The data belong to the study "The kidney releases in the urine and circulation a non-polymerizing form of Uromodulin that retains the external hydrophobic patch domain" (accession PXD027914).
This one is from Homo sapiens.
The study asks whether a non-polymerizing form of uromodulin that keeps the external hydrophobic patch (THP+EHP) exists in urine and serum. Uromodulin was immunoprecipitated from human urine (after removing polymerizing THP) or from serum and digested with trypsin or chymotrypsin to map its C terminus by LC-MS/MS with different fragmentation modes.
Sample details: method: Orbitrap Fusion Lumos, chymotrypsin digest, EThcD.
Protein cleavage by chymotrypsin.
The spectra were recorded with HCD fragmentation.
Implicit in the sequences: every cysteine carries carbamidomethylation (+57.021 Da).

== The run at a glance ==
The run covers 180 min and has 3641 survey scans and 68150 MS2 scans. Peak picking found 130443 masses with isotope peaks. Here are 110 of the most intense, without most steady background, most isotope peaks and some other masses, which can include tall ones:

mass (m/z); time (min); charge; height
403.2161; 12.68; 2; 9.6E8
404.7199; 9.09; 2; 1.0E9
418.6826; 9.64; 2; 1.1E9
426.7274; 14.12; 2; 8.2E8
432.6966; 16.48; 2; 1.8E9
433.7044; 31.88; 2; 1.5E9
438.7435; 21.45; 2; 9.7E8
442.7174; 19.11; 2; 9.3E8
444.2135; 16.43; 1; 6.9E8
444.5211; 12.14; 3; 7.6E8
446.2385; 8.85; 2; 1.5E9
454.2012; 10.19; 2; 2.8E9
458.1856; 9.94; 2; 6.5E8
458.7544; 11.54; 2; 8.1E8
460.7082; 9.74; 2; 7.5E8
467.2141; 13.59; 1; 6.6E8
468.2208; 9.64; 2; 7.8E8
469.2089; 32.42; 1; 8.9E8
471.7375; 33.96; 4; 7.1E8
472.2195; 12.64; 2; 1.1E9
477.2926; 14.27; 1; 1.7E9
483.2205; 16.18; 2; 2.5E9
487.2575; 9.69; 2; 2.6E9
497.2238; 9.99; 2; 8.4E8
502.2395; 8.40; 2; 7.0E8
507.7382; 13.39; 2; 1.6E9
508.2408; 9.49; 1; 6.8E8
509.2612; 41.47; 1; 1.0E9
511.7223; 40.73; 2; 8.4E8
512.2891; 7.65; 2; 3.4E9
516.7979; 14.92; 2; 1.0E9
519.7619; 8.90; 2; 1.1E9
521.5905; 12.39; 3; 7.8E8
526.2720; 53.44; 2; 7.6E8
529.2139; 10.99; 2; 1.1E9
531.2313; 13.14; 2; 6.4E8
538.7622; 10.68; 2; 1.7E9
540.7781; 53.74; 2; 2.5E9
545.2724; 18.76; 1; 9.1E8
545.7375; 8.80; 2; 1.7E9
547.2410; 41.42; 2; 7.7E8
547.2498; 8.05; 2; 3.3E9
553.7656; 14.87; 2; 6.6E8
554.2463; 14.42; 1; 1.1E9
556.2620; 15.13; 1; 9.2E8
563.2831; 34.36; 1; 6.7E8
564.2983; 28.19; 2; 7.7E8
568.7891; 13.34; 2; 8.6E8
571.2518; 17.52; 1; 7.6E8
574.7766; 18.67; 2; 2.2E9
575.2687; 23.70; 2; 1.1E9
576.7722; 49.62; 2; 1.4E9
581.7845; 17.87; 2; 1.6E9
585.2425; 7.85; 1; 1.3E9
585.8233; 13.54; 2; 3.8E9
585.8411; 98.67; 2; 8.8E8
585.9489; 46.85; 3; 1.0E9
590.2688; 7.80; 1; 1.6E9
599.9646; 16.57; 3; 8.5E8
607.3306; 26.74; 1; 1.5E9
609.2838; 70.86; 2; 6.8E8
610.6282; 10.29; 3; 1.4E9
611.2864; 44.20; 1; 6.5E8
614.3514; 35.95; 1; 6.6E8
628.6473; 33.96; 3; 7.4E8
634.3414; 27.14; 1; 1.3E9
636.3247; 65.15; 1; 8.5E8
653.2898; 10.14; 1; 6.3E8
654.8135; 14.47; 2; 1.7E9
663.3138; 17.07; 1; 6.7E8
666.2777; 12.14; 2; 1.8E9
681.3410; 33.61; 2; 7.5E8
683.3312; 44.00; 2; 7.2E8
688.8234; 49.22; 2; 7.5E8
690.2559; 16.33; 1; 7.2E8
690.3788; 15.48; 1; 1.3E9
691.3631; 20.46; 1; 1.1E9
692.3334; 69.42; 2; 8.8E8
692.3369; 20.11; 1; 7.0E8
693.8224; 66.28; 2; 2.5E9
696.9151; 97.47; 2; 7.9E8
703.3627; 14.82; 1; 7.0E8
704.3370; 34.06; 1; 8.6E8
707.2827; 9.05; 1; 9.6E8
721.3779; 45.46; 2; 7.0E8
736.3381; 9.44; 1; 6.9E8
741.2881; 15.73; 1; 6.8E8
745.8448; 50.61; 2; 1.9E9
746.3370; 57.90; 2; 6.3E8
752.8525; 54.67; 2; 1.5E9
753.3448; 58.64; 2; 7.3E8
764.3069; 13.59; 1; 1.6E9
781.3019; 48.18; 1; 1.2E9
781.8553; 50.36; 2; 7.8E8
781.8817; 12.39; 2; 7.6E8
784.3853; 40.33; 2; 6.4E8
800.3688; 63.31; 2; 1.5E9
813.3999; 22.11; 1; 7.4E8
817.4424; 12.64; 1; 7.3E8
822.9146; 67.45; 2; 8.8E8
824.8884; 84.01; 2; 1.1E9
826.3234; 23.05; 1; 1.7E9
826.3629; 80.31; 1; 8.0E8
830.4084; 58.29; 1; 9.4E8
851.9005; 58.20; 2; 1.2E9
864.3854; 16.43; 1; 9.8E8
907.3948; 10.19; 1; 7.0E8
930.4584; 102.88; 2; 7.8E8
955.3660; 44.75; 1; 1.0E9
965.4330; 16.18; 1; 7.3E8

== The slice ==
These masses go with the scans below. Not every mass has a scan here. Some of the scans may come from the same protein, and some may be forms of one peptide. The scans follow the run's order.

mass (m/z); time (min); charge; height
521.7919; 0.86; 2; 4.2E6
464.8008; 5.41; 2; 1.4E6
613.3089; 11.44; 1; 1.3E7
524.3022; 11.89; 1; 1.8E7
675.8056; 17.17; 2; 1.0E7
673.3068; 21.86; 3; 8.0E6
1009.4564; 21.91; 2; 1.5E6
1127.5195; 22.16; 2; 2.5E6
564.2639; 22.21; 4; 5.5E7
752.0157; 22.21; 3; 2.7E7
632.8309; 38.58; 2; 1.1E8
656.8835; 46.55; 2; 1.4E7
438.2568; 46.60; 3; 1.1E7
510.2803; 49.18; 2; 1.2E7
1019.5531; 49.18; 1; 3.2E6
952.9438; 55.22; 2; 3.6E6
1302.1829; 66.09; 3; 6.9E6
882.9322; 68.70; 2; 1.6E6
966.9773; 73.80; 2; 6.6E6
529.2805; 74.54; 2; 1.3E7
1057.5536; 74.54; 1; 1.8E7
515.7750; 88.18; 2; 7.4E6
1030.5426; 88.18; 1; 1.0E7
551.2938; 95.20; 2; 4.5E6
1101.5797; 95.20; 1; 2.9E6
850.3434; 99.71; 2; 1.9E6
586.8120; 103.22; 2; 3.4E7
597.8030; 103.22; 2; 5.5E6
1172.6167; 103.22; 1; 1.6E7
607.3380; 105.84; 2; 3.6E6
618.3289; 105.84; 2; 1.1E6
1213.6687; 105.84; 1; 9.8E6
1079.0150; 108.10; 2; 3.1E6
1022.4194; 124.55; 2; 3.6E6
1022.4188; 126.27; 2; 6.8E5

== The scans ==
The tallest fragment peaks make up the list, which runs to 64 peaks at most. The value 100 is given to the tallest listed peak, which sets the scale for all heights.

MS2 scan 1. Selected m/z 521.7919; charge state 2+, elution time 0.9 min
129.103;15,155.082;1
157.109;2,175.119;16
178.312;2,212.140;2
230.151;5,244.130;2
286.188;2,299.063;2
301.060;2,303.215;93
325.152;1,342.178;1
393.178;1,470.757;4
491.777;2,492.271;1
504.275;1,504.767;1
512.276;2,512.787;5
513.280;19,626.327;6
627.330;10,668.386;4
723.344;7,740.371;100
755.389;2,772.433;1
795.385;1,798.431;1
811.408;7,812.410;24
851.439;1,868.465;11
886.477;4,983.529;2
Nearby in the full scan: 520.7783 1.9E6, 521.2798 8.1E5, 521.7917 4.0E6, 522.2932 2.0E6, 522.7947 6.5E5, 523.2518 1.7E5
Fragment ions: y1 175.119, y2 303.215, y7 772.433, y8 886.477, b7 740.371, b8 868.465, y1-18 157.109, y2-17 286.188, b7-17 723.344, b8-17 851.439, p-18^2 512.787, p-17^2 513.280, int GP 155.082, int DK 244.130
Ranking:
- RNLSGPDKR	0.99

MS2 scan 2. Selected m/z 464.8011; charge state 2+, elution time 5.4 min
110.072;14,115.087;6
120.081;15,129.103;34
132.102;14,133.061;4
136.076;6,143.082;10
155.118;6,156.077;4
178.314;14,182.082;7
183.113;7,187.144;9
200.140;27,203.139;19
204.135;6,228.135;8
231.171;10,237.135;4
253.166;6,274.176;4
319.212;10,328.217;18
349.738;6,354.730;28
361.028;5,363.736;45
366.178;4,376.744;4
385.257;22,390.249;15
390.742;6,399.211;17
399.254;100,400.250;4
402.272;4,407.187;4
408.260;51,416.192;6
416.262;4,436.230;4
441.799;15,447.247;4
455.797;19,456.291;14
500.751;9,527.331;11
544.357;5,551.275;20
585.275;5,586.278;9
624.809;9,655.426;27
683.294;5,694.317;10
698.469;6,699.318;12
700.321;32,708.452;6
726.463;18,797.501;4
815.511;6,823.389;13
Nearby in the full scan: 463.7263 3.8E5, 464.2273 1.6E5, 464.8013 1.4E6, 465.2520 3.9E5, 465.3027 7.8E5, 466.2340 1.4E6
Fragment ions: y1 132.102, y2 203.139, y3 274.176, y4 402.272, y7 815.511, y7^2 408.260, b4 527.331, b5 655.426, b5^2 328.217, b6 726.463, b6^2 363.736, b7 797.501, b7^2 399.254, b2-17 253.166, b5-18^2 319.212, b6-18 708.452, b6-18^2 354.730, b7-18^2 390.249, b7-17^2 390.742, a6 698.469, p-18^2 455.797, p-17^2 456.291, int AA-28 115.087, int AA 143.082, int KA 200.140
Ranking:
- LREKKAAL	0.98

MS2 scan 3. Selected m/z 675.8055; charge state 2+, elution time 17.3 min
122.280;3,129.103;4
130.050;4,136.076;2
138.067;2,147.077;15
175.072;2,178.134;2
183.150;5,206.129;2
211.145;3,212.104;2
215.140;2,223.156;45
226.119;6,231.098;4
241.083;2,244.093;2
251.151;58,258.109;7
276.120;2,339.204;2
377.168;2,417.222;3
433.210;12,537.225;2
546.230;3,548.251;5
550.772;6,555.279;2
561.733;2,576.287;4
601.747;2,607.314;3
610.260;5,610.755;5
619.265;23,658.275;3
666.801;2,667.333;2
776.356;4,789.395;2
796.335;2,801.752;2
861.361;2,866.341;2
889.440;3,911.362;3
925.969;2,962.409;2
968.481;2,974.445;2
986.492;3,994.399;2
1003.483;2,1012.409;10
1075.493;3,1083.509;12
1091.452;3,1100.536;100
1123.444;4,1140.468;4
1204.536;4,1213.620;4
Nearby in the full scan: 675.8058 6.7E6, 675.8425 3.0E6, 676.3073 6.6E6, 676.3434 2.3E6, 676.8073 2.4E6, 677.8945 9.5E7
Fragment ions: y1 147.077, y2 276.120, y3 377.168, y6 796.335, y7 911.362, y8 1012.409, y9 1140.468, y10^2 619.265, b2 211.145, b3 339.204, b5 555.279, b8 974.445, b9 1075.493, b10 1204.536, y1-17 130.050, y2-18 258.109, y8-18 994.399, y9-17 1123.444, y9-18^2 561.733, y10-18^2 610.260, y10-17^2 610.755, a2 183.150, p-18^2 666.801
Ranking:
- LPQTDKCMTEQ	0.99

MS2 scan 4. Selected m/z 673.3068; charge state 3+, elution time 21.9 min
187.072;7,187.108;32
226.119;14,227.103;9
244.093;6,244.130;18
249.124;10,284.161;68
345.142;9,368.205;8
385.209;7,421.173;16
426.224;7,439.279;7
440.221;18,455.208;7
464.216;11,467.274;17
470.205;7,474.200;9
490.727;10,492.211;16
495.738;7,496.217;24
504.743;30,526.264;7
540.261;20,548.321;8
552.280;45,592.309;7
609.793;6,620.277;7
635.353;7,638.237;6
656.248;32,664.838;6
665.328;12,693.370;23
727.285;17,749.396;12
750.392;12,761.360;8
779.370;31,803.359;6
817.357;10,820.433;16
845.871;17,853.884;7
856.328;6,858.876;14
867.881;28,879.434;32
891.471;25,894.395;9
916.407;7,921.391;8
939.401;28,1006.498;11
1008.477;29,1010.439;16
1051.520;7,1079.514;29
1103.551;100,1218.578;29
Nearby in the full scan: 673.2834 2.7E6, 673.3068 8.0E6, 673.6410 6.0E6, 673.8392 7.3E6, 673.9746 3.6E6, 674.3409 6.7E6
Fragment ions: y2 187.108, y3 284.161, y4 385.209, y8 779.370, y9 939.401, y9^2 470.205, y10 1010.439, b4 368.205, b5 467.274, b7 693.370, b8 750.392, b9 879.434, b9^2 440.221, b10 1008.477, b10^2 504.743, b11 1079.514, b11^2 540.261, b12^2 620.277, b16^2 817.357, b17^2 867.881, b18^2 916.407, y8-18 761.360, y9-18 921.391, b10-18^2 495.738, b17-18^2 858.876, a5 439.279, a11 1051.520, int EG 187.072, int PE 227.103
Ranking:
- GPGRVPEGEEACGEAHTPPA	0.99

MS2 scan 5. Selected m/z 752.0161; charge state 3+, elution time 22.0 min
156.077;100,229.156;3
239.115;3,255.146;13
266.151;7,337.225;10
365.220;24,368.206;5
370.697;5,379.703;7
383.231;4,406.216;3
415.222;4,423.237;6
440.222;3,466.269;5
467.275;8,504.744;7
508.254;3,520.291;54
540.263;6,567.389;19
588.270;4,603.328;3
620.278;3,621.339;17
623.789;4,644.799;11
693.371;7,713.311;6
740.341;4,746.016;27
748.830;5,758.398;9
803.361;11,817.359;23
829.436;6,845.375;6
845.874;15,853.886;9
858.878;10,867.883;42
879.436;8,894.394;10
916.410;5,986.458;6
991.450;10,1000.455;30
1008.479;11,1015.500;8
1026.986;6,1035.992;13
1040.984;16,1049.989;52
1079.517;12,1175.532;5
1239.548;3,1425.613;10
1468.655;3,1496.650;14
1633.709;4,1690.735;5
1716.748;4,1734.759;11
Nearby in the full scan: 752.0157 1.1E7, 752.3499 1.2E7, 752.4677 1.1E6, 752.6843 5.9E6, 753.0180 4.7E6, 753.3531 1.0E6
Compared with scan 4, the neutral mass is about 236.13 Da heavier. Recurring here: that scan's b10, b10^2, b11, b11^2, b12^2, b16^2, b17^2 and b18^2. Moved by the same mass: scan 4's y2 to 423.237 (y4 here), y3 to 520.291 (y5 here), y4 to 621.339 (y6 here), y8 to 1015.500 (y10 here), y9 to 1175.532 (y11 here).
Fragment ions: y1 156.077, y2 255.146, y4 423.237, y5 520.291, y6 621.339, y7 758.398, y7^2 379.703, y8 829.436, y8^2 415.222, y10 1015.500, y10^2 508.254, y11 1175.532, y11^2 588.270, y12^2 623.789, y16 1690.735, y17^2 894.394, b4 368.206, b5 467.275, b7 693.371, b9 879.436, b9^2 440.222, b10 1008.479, b10^2 504.744, b11 1079.517, b11^2 540.263, b12 1239.548, b12^2 620.278, b14 1425.613, b14^2 713.311, b15 1496.650, b15^2 748.830, b16 1633.709, b16^2 817.359, b17 1734.759, b17^2 867.883, b18^2 916.410, b20^2 1000.455, b21^2 1049.989, y6-18 603.328, y7-18^2 370.697, y8-18^2 406.216, b10-17 991.450, b17-18 1716.748, b17-18^2 858.878, b21-18^2 1040.984, a15 1468.655, p-18^3 746.016, int HT 239.115, int PPA 266.151, int PPAV 365.220
Ranking:
- GPGRVPEGEEACGEAHTPPAVH	0.99

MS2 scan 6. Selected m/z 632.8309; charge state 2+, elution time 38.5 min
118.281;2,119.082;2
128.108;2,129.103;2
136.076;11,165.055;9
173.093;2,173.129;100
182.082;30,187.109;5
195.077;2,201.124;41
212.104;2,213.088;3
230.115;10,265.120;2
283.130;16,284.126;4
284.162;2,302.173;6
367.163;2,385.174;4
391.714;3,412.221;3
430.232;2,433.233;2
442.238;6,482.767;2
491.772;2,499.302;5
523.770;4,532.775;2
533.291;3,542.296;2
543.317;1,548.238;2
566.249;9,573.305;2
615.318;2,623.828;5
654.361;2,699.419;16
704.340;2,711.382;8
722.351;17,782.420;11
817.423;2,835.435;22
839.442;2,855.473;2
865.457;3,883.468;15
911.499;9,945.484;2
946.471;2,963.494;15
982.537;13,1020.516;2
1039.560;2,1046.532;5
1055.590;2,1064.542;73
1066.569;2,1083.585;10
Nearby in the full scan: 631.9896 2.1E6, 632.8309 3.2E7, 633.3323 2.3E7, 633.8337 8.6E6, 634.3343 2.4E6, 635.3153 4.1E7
Fragment ions: y1 182.082, y2 283.130, y5 566.249, y6 722.351, y7 835.435, y8 963.494, y9 1064.542, y9^2 532.775, b2 201.124, b3 302.173, b4 430.232, b5 543.317, b6 699.419, b8 911.499, b9 982.537, b9^2 491.772, b10 1083.585, b10^2 542.296, y2-18 265.120, y5-18 548.238, y6-18 704.340, y7-18 817.423, y8-18 945.484, y8-17 946.471, y9-18 1046.532, y9-18^2 523.770, y10-18^2 573.305, b3-18 284.162, b4-18 412.221, b9-18^2 482.767, b10-18^2 533.291, a2 173.129, a10 1055.590, p-18^2 623.828, int AT 173.093, int TQ-18 212.104, int PN(deam) 213.088, int TQ 230.115, int PN(deam)A 284.126, int PN(deam)AT 385.174, int TQLR 499.302, Y immonium 136.076
Ranking:
- TVTQLRPN(deam)ATY	0.95

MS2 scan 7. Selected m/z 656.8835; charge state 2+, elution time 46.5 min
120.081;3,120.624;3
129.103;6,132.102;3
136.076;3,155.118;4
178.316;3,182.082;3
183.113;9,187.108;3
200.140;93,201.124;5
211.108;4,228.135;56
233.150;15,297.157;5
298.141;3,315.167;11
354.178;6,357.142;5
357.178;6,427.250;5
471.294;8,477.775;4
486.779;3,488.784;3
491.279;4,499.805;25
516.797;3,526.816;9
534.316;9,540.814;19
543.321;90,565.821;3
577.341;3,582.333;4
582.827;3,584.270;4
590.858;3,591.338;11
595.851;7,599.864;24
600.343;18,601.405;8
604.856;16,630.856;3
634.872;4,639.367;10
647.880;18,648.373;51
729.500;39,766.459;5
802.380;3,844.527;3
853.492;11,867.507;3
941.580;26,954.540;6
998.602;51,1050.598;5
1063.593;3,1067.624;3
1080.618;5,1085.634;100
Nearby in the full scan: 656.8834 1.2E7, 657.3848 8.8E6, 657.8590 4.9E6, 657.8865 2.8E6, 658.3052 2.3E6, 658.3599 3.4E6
Fragment ions: y1 132.102, y2 233.150, y5 601.405, y6 729.500, y7 844.527, y8 941.580, y8^2 471.294, y9 998.602, y9^2 499.805, y10 1085.634, y10^2 543.321, y11^2 599.864, b2 228.135, b3 315.167, b6 584.270, b9^2 491.279, b10 1080.618, b10^2 540.814, b11^2 591.338, y10-18 1067.624, y10-18^2 534.316, y11-18^2 590.858, b2-17 211.108, b3-18 297.157, b3-17 298.141, b4-18 354.178, b10-17 1063.593, b11-18^2 582.333, b11-17^2 582.827, a2 200.140, p-18^2 647.880, p-17^2 648.373, int LS-18 183.113, int LS 201.124, int SGPD 357.142
Ranking:
- NLSGPDKRLVTL	0.99

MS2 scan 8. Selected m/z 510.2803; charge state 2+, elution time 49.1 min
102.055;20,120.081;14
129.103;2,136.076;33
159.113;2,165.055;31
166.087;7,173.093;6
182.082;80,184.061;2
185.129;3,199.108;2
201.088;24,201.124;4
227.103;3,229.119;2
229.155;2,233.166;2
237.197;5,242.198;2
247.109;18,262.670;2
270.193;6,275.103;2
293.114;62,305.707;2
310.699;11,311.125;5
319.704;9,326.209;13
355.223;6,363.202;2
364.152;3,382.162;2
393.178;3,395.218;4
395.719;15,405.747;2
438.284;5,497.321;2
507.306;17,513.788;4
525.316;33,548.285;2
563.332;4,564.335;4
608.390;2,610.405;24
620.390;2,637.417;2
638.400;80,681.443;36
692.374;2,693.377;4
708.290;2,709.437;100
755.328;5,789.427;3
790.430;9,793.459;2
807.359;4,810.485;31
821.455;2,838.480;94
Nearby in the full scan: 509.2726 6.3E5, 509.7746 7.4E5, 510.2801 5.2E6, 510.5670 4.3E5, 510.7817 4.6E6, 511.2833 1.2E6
Fragment ions: y1 182.082, y2 311.125, y3 382.162, b2 270.193, b4 438.284, b5 525.316, b6 638.400, b6^2 319.704, b7 709.437, b7^2 355.223, b8 838.480, y2-18 293.114, y3-18 364.152, b5-18 507.306, b6-18 620.390, b6-18^2 310.699, b8-17 821.455, a2 242.198, a5 497.321, a6 610.405, a7 681.443, a8 810.485, int AE-28 173.093, int LA 185.129, int AE 201.088, int SL 201.124, E immonium 102.055, Y immonium 136.076
Ranking:
- RLPASLAEY	0.99

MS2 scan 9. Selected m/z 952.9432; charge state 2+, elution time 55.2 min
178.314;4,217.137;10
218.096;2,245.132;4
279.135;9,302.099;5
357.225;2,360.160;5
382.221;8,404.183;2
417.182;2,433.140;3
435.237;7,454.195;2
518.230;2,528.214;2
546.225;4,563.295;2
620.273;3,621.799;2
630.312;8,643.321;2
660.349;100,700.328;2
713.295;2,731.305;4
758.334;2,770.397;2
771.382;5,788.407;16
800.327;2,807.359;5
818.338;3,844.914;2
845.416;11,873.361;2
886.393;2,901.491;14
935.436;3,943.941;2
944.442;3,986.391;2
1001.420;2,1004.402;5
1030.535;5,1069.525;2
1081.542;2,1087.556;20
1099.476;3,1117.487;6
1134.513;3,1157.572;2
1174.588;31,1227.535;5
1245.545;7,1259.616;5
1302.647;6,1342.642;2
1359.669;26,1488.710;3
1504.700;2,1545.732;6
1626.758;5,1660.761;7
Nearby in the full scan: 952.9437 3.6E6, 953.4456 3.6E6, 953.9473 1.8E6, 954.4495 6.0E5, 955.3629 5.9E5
Fragment ions: y2 279.135, y3 435.237, y4 563.295, y5 660.349, y6 788.407, y7 901.491, y8 1030.535, y9 1087.556, y10 1174.588, y11 1302.647, y12 1359.669, y13 1488.710, y14 1545.732, y15 1660.761, b2 245.132, b3 360.160, b4 417.182, b5 546.225, b7 731.305, b8 818.338, b10 1004.402, b11 1117.487, b12 1245.545, b15 1626.758, y5-17 643.321, y6-17 771.382, y10-17 1157.572, y12-17 1342.642, b5-18 528.214, b7-18 713.295, b8-18 800.327, b10-18 986.391, b11-18 1099.476, b12-18 1227.535, a2 217.137, a5 518.230, p-18^2 943.941, p-17^2 944.442, int DGE 302.099, int PQR 382.221
Ranking:
- MLDGEGQSGELQPQRPY	0.99

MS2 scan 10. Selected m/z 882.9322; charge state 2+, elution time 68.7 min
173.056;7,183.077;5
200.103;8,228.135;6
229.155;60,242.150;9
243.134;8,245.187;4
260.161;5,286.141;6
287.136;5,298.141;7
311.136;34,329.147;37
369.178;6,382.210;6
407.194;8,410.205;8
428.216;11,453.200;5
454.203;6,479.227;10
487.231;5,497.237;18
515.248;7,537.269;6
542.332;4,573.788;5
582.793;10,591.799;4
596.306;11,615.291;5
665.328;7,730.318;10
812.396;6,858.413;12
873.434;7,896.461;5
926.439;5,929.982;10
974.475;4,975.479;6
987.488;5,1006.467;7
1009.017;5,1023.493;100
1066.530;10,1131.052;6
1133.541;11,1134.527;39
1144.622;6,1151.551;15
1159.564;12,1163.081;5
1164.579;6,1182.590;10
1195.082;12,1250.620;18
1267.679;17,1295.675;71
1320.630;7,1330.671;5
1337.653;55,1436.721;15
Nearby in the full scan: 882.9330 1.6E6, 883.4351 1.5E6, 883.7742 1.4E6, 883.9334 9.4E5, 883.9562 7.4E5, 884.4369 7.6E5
Fragment ions: y4 537.269, y5 665.328, y6 812.396, y7 926.439, y8 1023.493, y9 1151.551, y10 1250.620, y11 1337.653, y12 1436.721, b3 329.147, b4 428.216, b5 515.248, y8-17 1006.467, y9-18 1133.541, y9-17 1134.527, y11-17 1320.630, b2-18 183.077, b3-18 311.136, b4-18 410.205, b5-18 497.237, b6-18 596.306, int AQ 200.103, int QV 228.135, int QPNF 487.231, int PNFQQ 615.291, int PNFQQD 730.318
Ranking:
- EAQVSVQPNFQQDKF	0.99

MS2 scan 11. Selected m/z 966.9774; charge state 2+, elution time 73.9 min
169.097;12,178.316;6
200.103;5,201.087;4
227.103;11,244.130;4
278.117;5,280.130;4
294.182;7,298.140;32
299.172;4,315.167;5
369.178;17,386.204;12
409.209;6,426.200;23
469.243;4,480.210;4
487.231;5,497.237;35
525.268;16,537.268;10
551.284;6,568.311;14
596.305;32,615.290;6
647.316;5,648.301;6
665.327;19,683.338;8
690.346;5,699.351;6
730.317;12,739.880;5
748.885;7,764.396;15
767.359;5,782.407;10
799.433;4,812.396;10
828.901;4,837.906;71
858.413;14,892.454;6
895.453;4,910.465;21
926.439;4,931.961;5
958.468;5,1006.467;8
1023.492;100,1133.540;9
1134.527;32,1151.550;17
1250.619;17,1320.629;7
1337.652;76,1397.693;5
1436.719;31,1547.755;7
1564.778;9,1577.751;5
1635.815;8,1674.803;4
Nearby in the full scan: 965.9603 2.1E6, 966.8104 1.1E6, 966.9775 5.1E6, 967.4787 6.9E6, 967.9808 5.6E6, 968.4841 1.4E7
Against scan 10, the neutral mass is about 168.09 Da heavier. Recurring here: scan 10's y5, y6, y7, y8, y9, y10, y11 and y12. Shifted by that mass: that scan's b3 to 497.237 (b5 here), b4 to 596.305 (b6 here), b5 to 683.338 (b7 here).
Fragment ions: y2 294.182, y3 409.209, y4 537.268, y5 665.327, y6 812.396, y7 926.439, y8 1023.492, y9 1151.550, y10 1250.619, y11 1337.652, y12 1436.719, y13 1564.778, y14 1635.815, b2 169.097, b3 298.140, b4 369.178, b5 497.237, b6 596.305, b7 683.338, b8 782.407, b9 910.465, y5-18 647.316, y5-17 648.301, y8-17 1006.467, y9-18 1133.540, y9-17 1134.527, y11-17 1320.629, y13-17 1547.755, b3-18 280.130, b5-17 480.210, b8-18 764.396, b9-18 892.454, a5 469.243, a6 568.311, p-17^2 958.468, int AQ 200.103, int EA 201.087, int PE 227.103, int DK 244.130, int AQV 299.172, int QVS 315.167, int AQVS 386.204, int PEAQ 426.200, int QPNF 487.231, int PEAQV 525.268, int PNFQQ 615.290, int PNFQQD 730.317
Ranking:
- APEAQVSVQPNFQQDKF	0.99

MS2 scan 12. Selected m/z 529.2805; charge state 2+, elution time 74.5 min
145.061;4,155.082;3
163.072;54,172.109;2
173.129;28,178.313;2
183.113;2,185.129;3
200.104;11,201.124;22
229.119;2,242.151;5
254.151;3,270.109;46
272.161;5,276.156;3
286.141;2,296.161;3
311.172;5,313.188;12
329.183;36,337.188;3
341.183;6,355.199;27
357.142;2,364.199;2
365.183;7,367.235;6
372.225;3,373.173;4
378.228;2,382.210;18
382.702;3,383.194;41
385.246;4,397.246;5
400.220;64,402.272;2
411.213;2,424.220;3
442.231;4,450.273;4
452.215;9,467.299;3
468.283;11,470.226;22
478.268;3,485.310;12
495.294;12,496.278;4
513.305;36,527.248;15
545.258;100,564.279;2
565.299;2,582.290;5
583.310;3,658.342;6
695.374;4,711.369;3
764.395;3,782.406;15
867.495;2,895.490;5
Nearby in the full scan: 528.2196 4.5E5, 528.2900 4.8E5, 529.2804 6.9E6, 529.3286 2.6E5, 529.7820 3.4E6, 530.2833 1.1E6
Fragment ions: y2 163.072, y3 276.156, y6 545.258, y7 658.342, b2 201.124, b3 329.183, b4 400.220, b5 513.305, b8 782.406, b9 895.490, y2-18 145.061, y4-18 373.173, y6-18 527.248, y8-18 711.369, b2-18 183.113, b3-18 311.172, b4-18 382.210, b4-17 383.194, b5-18 495.294, b5-17 496.278, b8-18 764.395, a2 173.129, a4 372.225, a5 485.310, a9 867.495, int PG 155.082, int QA-28 172.109, int AL 185.129, int QA 200.104, int DL 229.119, int LQ 242.151, int PGD 270.109, int GDL 286.141, int LQA 313.188, int PGDLS 470.226
Ranking:
- SLQALPGDLSG	0.99

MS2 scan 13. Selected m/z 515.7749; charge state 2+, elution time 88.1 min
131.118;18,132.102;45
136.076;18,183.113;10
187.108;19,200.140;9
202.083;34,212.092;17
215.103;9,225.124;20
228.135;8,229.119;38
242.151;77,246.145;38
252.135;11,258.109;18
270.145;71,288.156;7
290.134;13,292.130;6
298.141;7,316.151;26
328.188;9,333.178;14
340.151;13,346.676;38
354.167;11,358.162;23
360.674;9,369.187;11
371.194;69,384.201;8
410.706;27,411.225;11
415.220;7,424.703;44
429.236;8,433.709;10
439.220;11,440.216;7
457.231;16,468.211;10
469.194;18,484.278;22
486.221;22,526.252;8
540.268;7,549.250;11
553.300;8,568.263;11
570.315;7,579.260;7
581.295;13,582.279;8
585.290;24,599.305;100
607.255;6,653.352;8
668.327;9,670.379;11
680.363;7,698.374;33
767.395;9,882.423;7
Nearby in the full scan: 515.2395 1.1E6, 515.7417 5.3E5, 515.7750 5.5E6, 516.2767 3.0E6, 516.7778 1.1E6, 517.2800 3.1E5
Fragment ions: y1 132.102, y2 246.145, y3 333.178, b2 242.151, b3 371.194, b4 484.278, b5 599.305, b6 698.374, y2-18 228.135, y2-17 229.119, y3-17 316.151, y4-17 415.220, b2-17 225.124, b3-17 354.167, b5-18 581.295, b5-17 582.279, b6-18 680.363, b7-18 767.395, b8-17 882.423, a6 670.379, int VS 187.108, int SN 202.083, int DV 215.103, int QE 258.109, int LDV 328.188, int ELD-18 340.151, int ELD 358.162, int ELDV 457.231, int QELD 486.221
Ranking:
- LQELDVSNL	0.99

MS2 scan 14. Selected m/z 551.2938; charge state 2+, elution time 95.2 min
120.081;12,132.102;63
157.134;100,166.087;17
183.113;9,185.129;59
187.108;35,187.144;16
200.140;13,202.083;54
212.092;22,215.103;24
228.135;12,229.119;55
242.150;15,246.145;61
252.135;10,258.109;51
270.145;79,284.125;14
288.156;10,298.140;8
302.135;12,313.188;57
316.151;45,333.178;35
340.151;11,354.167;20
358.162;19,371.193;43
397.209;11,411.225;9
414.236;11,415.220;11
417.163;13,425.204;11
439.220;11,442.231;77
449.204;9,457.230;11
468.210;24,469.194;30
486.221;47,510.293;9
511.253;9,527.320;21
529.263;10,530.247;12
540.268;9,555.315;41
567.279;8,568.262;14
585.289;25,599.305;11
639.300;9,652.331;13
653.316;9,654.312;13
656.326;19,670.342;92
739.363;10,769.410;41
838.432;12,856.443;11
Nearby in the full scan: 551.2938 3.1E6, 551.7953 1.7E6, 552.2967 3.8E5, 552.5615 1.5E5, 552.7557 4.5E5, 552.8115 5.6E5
Against scan 13, the neutral mass is about 71.04 Da heavier. Shared peaks include scan 13's y1, y2 and y3. Moved by the same mass: scan 13's b2 to 313.188 (b3 here), b3 to 442.231 (b4 here), b4 to 555.315 (b5 here), b5 to 670.342 (b6 here), b6 to 769.410 (b7 here).
Fragment ions: y1 132.102, y2 246.145, y3 333.178, b2 185.129, b3 313.188, b4 442.231, b5 555.315, b6 670.342, b7 769.410, b8 856.443, y2-18 228.135, y2-17 229.119, y3-17 316.151, y4-18 414.236, y4-17 415.220, y5-18 529.263, y5-17 530.247, b4-17 425.204, b6-18 652.331, b6-17 653.316, b8-18 838.432, a2 157.134, a5 527.320, int VS 187.108, int SN 202.083, int DV 215.103, int LQ 242.150, int QE 258.109, int DVS-18 284.125, int DVS 302.135, int ELD-18 340.151, int ELD 358.162, int LQE 371.193, int ELDV 457.230, int QELD 486.221
Ranking:
- ALQELDVSNL	0.99

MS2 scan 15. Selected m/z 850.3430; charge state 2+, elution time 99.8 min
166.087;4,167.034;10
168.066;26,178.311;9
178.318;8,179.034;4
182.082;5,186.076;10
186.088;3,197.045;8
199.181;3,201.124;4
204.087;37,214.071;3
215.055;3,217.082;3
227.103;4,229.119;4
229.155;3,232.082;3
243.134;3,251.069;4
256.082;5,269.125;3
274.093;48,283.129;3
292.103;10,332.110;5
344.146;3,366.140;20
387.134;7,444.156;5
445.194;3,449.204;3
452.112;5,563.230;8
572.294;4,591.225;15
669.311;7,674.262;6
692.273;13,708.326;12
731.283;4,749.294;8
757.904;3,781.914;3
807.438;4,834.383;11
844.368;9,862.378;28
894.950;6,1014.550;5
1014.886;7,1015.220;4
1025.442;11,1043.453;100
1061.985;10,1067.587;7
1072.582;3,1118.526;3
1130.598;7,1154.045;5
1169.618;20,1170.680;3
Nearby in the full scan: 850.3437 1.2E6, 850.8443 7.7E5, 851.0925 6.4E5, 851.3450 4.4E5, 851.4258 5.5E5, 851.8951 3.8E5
Fragment ions: y1 182.082, b3 387.134, b4 444.156, b5 591.225, b6 692.273, b7 749.294, b8 862.378, b6-18 674.262, b7-18 731.283, b8-18 844.368, a5 563.230, a8 834.383, HexNAc-2H2O oxonium 168.066, HexNAc-H2O oxonium 186.076, HexNAc oxonium 204.087, NeuAc-H2O oxonium 274.093, NeuAc oxonium 292.103, HexHexNAc oxonium 366.140, Y0 1043.453, int PE 227.103
Ranking:
- CPEGFT(O-HexNAc1Hex1NeuAc1)GLY	0.90

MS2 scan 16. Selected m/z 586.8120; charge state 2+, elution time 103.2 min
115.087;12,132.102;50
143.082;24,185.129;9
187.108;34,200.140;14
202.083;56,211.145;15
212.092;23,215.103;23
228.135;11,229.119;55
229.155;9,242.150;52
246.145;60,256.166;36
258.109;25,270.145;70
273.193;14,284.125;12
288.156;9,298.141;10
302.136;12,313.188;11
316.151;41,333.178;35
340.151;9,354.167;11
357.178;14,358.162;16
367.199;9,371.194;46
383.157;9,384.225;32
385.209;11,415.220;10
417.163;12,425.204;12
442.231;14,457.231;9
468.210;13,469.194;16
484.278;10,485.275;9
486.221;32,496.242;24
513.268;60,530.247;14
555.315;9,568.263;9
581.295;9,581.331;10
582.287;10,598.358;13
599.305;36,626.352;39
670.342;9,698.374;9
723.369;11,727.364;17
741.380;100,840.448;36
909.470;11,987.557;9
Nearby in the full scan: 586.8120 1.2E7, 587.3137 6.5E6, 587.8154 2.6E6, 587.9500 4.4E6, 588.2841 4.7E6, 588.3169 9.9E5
Against scan 14, this peptide measures about 71.04 Da heavier. Shared peaks include scan 14's y1, y2 and y3. Moved by the same mass: that scan's b2 to 256.166 (b3 here), b3 to 384.225 (b4 here), b4 to 513.268 (b5 here), b5 to 626.352 (b6 here), b6 to 741.380 (b7 here).
Fragment ions: y1 132.102, y2 246.145, y3 333.178, b2 143.082, b3 256.166, b4 384.225, b5 513.268, b6 626.352, b7 741.380, b8 840.448, y2-18 228.135, y2-17 229.119, y3-17 316.151, y4-17 415.220, y5-17 530.247, b4-17 367.199, b5-17 496.242, b7-18 723.369, b9-18 909.470, a2 115.087, a5 485.275, a6 598.358, int AL 185.129, int VS 187.108, int SN 202.083, int DV 215.103, int LQ 242.150, int QE 258.109, int DVS-18 284.125, int DVS 302.136, int ALQ 313.188, int ELD-18 340.151, int ELD 358.162, int LQE 371.194, int ALQE 442.231, int ELDV 457.231, int LQEL 484.278, int QELD 486.221
Ranking:
- AALQELDVSNL	0.99

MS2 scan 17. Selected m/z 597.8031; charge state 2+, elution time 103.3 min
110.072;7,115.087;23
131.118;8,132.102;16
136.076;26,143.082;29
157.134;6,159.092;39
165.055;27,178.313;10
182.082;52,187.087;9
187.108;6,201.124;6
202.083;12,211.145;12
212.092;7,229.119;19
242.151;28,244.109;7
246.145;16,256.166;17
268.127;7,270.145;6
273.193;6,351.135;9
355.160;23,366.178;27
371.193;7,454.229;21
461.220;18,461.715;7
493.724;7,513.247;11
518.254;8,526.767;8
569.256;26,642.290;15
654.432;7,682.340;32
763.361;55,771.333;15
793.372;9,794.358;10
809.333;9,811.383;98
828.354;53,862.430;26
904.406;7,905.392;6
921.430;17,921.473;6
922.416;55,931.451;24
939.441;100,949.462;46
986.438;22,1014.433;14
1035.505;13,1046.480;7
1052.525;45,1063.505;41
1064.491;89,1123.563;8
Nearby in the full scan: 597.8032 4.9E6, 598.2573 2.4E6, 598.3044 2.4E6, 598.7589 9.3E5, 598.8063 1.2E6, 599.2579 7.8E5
Against scan 16, the neutral mass is about 21.98 Da heavier. Shared peaks include that scan's b2, b3, y1 and y2. Shifted by that mass: that scan's b7 to 763.361, b8 to 862.430.
Fragment ions: y1 132.102, y2 246.145, y5 569.256, y6 682.340, y7 811.383, y8 939.441, y9 1052.525, y10 1123.563, b2 143.082, b3 256.166, b7 763.361, b8 862.430, b9 949.462, b10 1063.505, y2-17 229.119, y7-18 793.372, y7-17 794.358, y8-18 921.430, y8-17 922.416, y9-17 1035.505, b9-18 931.451, b10-17 1046.480, a2 115.087, a9 921.473, int VS 187.108, int SN 202.083, int LQ 242.151, int LQE 371.193
Ranking:
- AALQELDVSNL, carrying a sodium ion in place of a proton (+21.982 Da) at an undetermined site	0.90

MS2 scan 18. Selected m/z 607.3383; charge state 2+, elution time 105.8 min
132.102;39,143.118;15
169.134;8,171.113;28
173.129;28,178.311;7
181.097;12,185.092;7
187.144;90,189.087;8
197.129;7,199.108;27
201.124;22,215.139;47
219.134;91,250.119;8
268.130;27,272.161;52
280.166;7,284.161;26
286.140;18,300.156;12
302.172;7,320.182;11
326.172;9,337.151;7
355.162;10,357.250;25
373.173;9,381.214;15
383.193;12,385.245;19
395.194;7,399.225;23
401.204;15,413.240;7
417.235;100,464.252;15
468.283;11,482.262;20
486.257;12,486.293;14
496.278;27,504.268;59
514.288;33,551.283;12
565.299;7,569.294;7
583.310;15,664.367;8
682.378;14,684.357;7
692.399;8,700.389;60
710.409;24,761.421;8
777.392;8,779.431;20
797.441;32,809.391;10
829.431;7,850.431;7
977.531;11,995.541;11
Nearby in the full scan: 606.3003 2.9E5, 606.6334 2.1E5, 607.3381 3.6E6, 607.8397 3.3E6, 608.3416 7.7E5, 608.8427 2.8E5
Fragment ions: y1 132.102, y2 219.134, y3 320.182, y4 417.235, y5 504.268, y7 700.389, y8 829.431, b2 215.139, b3 272.161, b4 385.245, b5 514.288, b7 710.409, b8 797.441, b10 995.541, y2-18 201.124, y3-18 302.172, y4-18 399.225, y5-18 486.257, y7-18 682.378, b2-18 197.129, b5-18 496.278, b7-18 692.399, b8-18 779.431, b10-18 977.531, a2 187.144, a4 357.250, a5 486.293, int LG-28 143.118, int LG 171.113, int PT-18 181.097, int SP 185.092, int TS 189.087, int PT 199.108, int SPT-18 268.130, int PVS 284.161, int SPT 286.140, int GIE 300.156, int EPV 326.172, int SPTS 373.173, int PVSP 381.214, int LGIE 413.240, int PVSPT 482.262, int PVSPTS 569.294
Ranking:
- TLGIEPVSPTSL	0.99

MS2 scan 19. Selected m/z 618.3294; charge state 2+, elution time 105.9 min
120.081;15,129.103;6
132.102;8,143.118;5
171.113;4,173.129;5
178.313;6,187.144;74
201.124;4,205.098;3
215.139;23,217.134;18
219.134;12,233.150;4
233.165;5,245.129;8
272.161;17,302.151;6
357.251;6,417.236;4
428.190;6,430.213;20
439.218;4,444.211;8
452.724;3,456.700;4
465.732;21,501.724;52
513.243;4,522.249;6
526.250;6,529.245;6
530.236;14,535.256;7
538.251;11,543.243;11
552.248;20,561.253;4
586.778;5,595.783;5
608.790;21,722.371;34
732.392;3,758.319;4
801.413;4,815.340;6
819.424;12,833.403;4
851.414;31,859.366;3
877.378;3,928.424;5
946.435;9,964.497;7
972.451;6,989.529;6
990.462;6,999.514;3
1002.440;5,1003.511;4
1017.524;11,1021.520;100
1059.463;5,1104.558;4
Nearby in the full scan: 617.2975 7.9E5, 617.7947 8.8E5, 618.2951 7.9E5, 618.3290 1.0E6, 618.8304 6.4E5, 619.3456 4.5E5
Against scan 18, the neutral mass is about 21.98 Da heavier. The peaks in common include that scan's b2, b3, y1, y2 and y4. Shifted by that mass: that scan's b7 to 732.392, b8 to 819.424, b10 to 1017.524, y8 to 851.414.
Fragment ions: y1 132.102, y2 219.134, y4 417.236, y8 851.414, y9 964.497, y10 1021.520, b2 215.139, b3 272.161, b7 732.392, b8 819.424, b10 1017.524, b11 1104.558, y2-18 201.124, y8-18 833.403, y10-18 1003.511, b8-18 801.413, b10-18 999.514, a2 187.144, a10 989.529, int LG-28 143.118, int LG 171.113
Ranking:
- TLGIEPVSPTSL, carrying a sodium ion in place of a proton (+21.982 Da) at an undetermined site	0.90

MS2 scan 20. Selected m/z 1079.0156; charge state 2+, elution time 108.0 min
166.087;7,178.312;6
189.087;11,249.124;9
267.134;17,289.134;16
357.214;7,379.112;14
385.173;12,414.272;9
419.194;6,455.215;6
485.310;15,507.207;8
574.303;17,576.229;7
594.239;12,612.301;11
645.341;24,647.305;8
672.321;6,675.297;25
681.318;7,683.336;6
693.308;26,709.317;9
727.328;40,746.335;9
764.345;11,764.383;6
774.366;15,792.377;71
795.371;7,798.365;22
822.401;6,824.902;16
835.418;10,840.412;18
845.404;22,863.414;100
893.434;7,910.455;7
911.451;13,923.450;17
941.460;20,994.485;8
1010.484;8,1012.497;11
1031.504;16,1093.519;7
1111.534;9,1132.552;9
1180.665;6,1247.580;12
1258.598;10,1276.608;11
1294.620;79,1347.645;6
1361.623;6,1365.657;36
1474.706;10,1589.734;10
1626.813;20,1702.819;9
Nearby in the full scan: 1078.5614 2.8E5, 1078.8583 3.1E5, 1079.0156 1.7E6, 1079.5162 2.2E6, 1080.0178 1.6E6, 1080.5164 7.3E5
Fragment ions: y1 166.087, y2 267.134, y4 455.215, y9 910.455, y13 1294.620, y14 1365.657, b3 379.112, b4 507.207, b5 594.239, b6 693.308, b7 792.377, b8 863.414, b10 1031.504, b11 1132.552, b12 1247.580, b14 1361.623, b14^2 681.318, b15 1474.706, b16 1589.734, b16^2 795.371, b17 1702.819, y2-18 249.124, y8-18 835.418, y9-17 893.434, y13-18 1276.608, y14-18 1347.645, b5-18 576.229, b6-18 675.297, b7-18 774.366, b8-18 845.404, a7 764.383, int TS 189.087, int CK 289.134, int SVVA 357.214, int PATD 385.173, int KSVV 414.272
Ranking:
- SMCKSVVAPATDGGLN(deam)LTSTF	0.99

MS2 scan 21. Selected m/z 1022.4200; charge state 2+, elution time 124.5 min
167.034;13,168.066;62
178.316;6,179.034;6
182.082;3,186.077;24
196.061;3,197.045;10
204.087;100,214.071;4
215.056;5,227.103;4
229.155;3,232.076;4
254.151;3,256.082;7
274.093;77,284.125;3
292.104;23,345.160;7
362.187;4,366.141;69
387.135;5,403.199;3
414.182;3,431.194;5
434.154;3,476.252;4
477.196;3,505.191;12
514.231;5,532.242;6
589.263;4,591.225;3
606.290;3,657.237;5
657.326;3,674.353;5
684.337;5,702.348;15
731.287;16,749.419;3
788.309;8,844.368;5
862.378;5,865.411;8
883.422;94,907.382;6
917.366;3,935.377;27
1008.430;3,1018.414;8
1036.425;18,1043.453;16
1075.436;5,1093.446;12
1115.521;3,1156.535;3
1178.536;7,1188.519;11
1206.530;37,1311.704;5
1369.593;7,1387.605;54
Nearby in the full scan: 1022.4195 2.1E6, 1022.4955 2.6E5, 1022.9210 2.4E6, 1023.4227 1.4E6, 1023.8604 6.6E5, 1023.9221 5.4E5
Fragment ions: y1 182.082, y6 657.326, y8 883.422, y9 1043.453, y10 1156.535, b2 232.076, b3 345.160, b4 505.191, b6 731.287, b7 788.309, b8 935.377, b9 1036.425, b10 1093.446, b11 1206.530, y8-18 865.411, b8-18 917.366, b9-18 1018.414, b10-18 1075.436, b11-18 1188.519, a4 477.196, a8 907.382, a9 1008.430, a11 1178.536, HexNAc-2H2O oxonium 168.066, HexNAc-H2O oxonium 186.077, HexNAc oxonium 204.087, NeuAc-H2O oxonium 274.093, NeuAc oxonium 292.104, HexHexNAc oxonium 366.141, HexHexNAcNeuAc oxonium 657.237, Y0 1387.605, int PE 227.103, int PEG 284.125, int CPE 387.135, int PEGF 431.194, int CLC 434.154, int PEGFT 532.242, int PEGFTG 589.263
Ranking:
- ACLCPEGFT(O-HexNAc1Hex1NeuAc1)GLY	0.90

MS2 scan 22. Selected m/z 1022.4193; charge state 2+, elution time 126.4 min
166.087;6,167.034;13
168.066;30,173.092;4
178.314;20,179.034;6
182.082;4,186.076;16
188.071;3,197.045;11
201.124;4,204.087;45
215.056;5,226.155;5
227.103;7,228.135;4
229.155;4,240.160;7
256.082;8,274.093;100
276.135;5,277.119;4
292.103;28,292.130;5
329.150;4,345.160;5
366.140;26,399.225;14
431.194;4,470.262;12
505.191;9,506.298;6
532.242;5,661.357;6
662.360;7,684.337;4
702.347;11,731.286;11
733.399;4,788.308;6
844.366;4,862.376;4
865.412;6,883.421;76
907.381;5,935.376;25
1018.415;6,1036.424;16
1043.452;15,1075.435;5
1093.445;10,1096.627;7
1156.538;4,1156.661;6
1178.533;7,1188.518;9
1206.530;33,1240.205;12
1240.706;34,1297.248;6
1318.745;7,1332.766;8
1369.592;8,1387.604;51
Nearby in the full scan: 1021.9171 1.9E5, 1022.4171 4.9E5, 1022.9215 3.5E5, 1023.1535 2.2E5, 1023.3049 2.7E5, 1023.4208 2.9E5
Fragment ions: y1 182.082, y8 883.421, y9 1043.452, y10 1156.538, b3 345.160, b4 505.191, b6 731.286, b7 788.308, b8 935.376, b9 1036.424, b10 1093.445, b11 1206.530, y8-18 865.412, b9-18 1018.415, b10-18 1075.435, b11-18 1188.518, a8 907.381, a11 1178.533, HexNAc-2H2O oxonium 168.066, HexNAc-H2O oxonium 186.076, HexNAc oxonium 204.087, NeuAc-H2O oxonium 274.093, NeuAc oxonium 292.103, HexHexNAc oxonium 366.140, Y0 1387.604, int PE 227.103, int PEGF 431.194, int PEGFT 532.242
Ranking:
- ACLCPEGFT(O-HexNAc1Hex1NeuAc1)GLY	0.90

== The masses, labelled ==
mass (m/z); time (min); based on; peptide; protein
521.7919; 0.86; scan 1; RNLSGPDKR; VASN
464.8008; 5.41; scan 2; LREKKAAL; PTGDS
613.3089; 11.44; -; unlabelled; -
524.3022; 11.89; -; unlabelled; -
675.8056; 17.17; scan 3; LPQTDKCMTEQ; PTGDS
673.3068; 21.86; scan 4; GPGRVPEGEEACGEAHTPPA; VASN
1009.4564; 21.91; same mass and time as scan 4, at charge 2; GPGRVPEGEEACGEAHTPPA; VASN
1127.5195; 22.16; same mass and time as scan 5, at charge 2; GPGRVPEGEEACGEAHTPPAVH; VASN
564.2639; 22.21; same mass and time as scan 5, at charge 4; GPGRVPEGEEACGEAHTPPAVH; VASN
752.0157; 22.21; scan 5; GPGRVPEGEEACGEAHTPPAVH; VASN
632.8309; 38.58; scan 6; TVTQLRPN(deam)ATY; VASN
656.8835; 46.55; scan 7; NLSGPDKRLVTL; VASN
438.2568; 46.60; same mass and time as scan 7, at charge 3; NLSGPDKRLVTL; VASN
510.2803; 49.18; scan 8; RLPASLAEY; VASN
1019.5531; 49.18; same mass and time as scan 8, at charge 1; RLPASLAEY; VASN
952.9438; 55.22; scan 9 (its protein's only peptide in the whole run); MLDGEGQSGELQPQRPY; NRXN3 (rests on one peptide)
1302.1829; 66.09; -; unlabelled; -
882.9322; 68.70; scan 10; EAQVSVQPNFQQDKF; PTGDS
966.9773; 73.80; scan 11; APEAQVSVQPNFQQDKF; PTGDS
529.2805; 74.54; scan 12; SLQALPGDLSG; VASN
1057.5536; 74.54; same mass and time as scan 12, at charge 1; SLQALPGDLSG; VASN
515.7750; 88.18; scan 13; LQELDVSNL; VASN
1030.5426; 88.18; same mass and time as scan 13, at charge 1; LQELDVSNL; VASN
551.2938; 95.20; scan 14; ALQELDVSNL; VASN
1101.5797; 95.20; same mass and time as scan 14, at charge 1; ALQELDVSNL; VASN
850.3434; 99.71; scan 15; CPEGFT(O-HexNAc1Hex1NeuAc1)GLY; VASN
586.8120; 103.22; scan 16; AALQELDVSNL; VASN
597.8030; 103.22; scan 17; AALQELDVSNL + a sodium ion in place of a proton (+21.982 Da) (site open); VASN
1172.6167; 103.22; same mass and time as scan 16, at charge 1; AALQELDVSNL; VASN
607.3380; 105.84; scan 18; TLGIEPVSPTSL; VASN
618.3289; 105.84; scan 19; TLGIEPVSPTSL, carrying a sodium ion in place of a proton (+21.982 Da) at an undetermined site; VASN
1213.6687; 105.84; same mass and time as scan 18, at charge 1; TLGIEPVSPTSL; VASN
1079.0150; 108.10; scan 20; SMCKSVVAPATDGGLN(deam)LTSTF; PTGDS
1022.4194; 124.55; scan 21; ACLCPEGFT(O-HexNAc1Hex1NeuAc1)GLY; VASN
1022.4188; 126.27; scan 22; ACLCPEGFT(O-HexNAc1Hex1NeuAc1)GLY; VASN

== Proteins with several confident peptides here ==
- Scans 1, 4, 5, 6, 7, 8, 12, 13, 14, 15, 16, 17, 18, 19, 21 and 22: 13 peptides of Vasorin (VASN, Q6EMK4). These scans cover residues 264-285, 429-440, 465-476, 499-531 and 539-560 of its 673 residues.
- Scans 2, 3, 10, 11 and 20: 5 peptides of Prostaglandin-H2 D-isomerase (PTGDS, P41222). These scans cover residues 23-39, 55-83 and 180-190 of its 190 residues.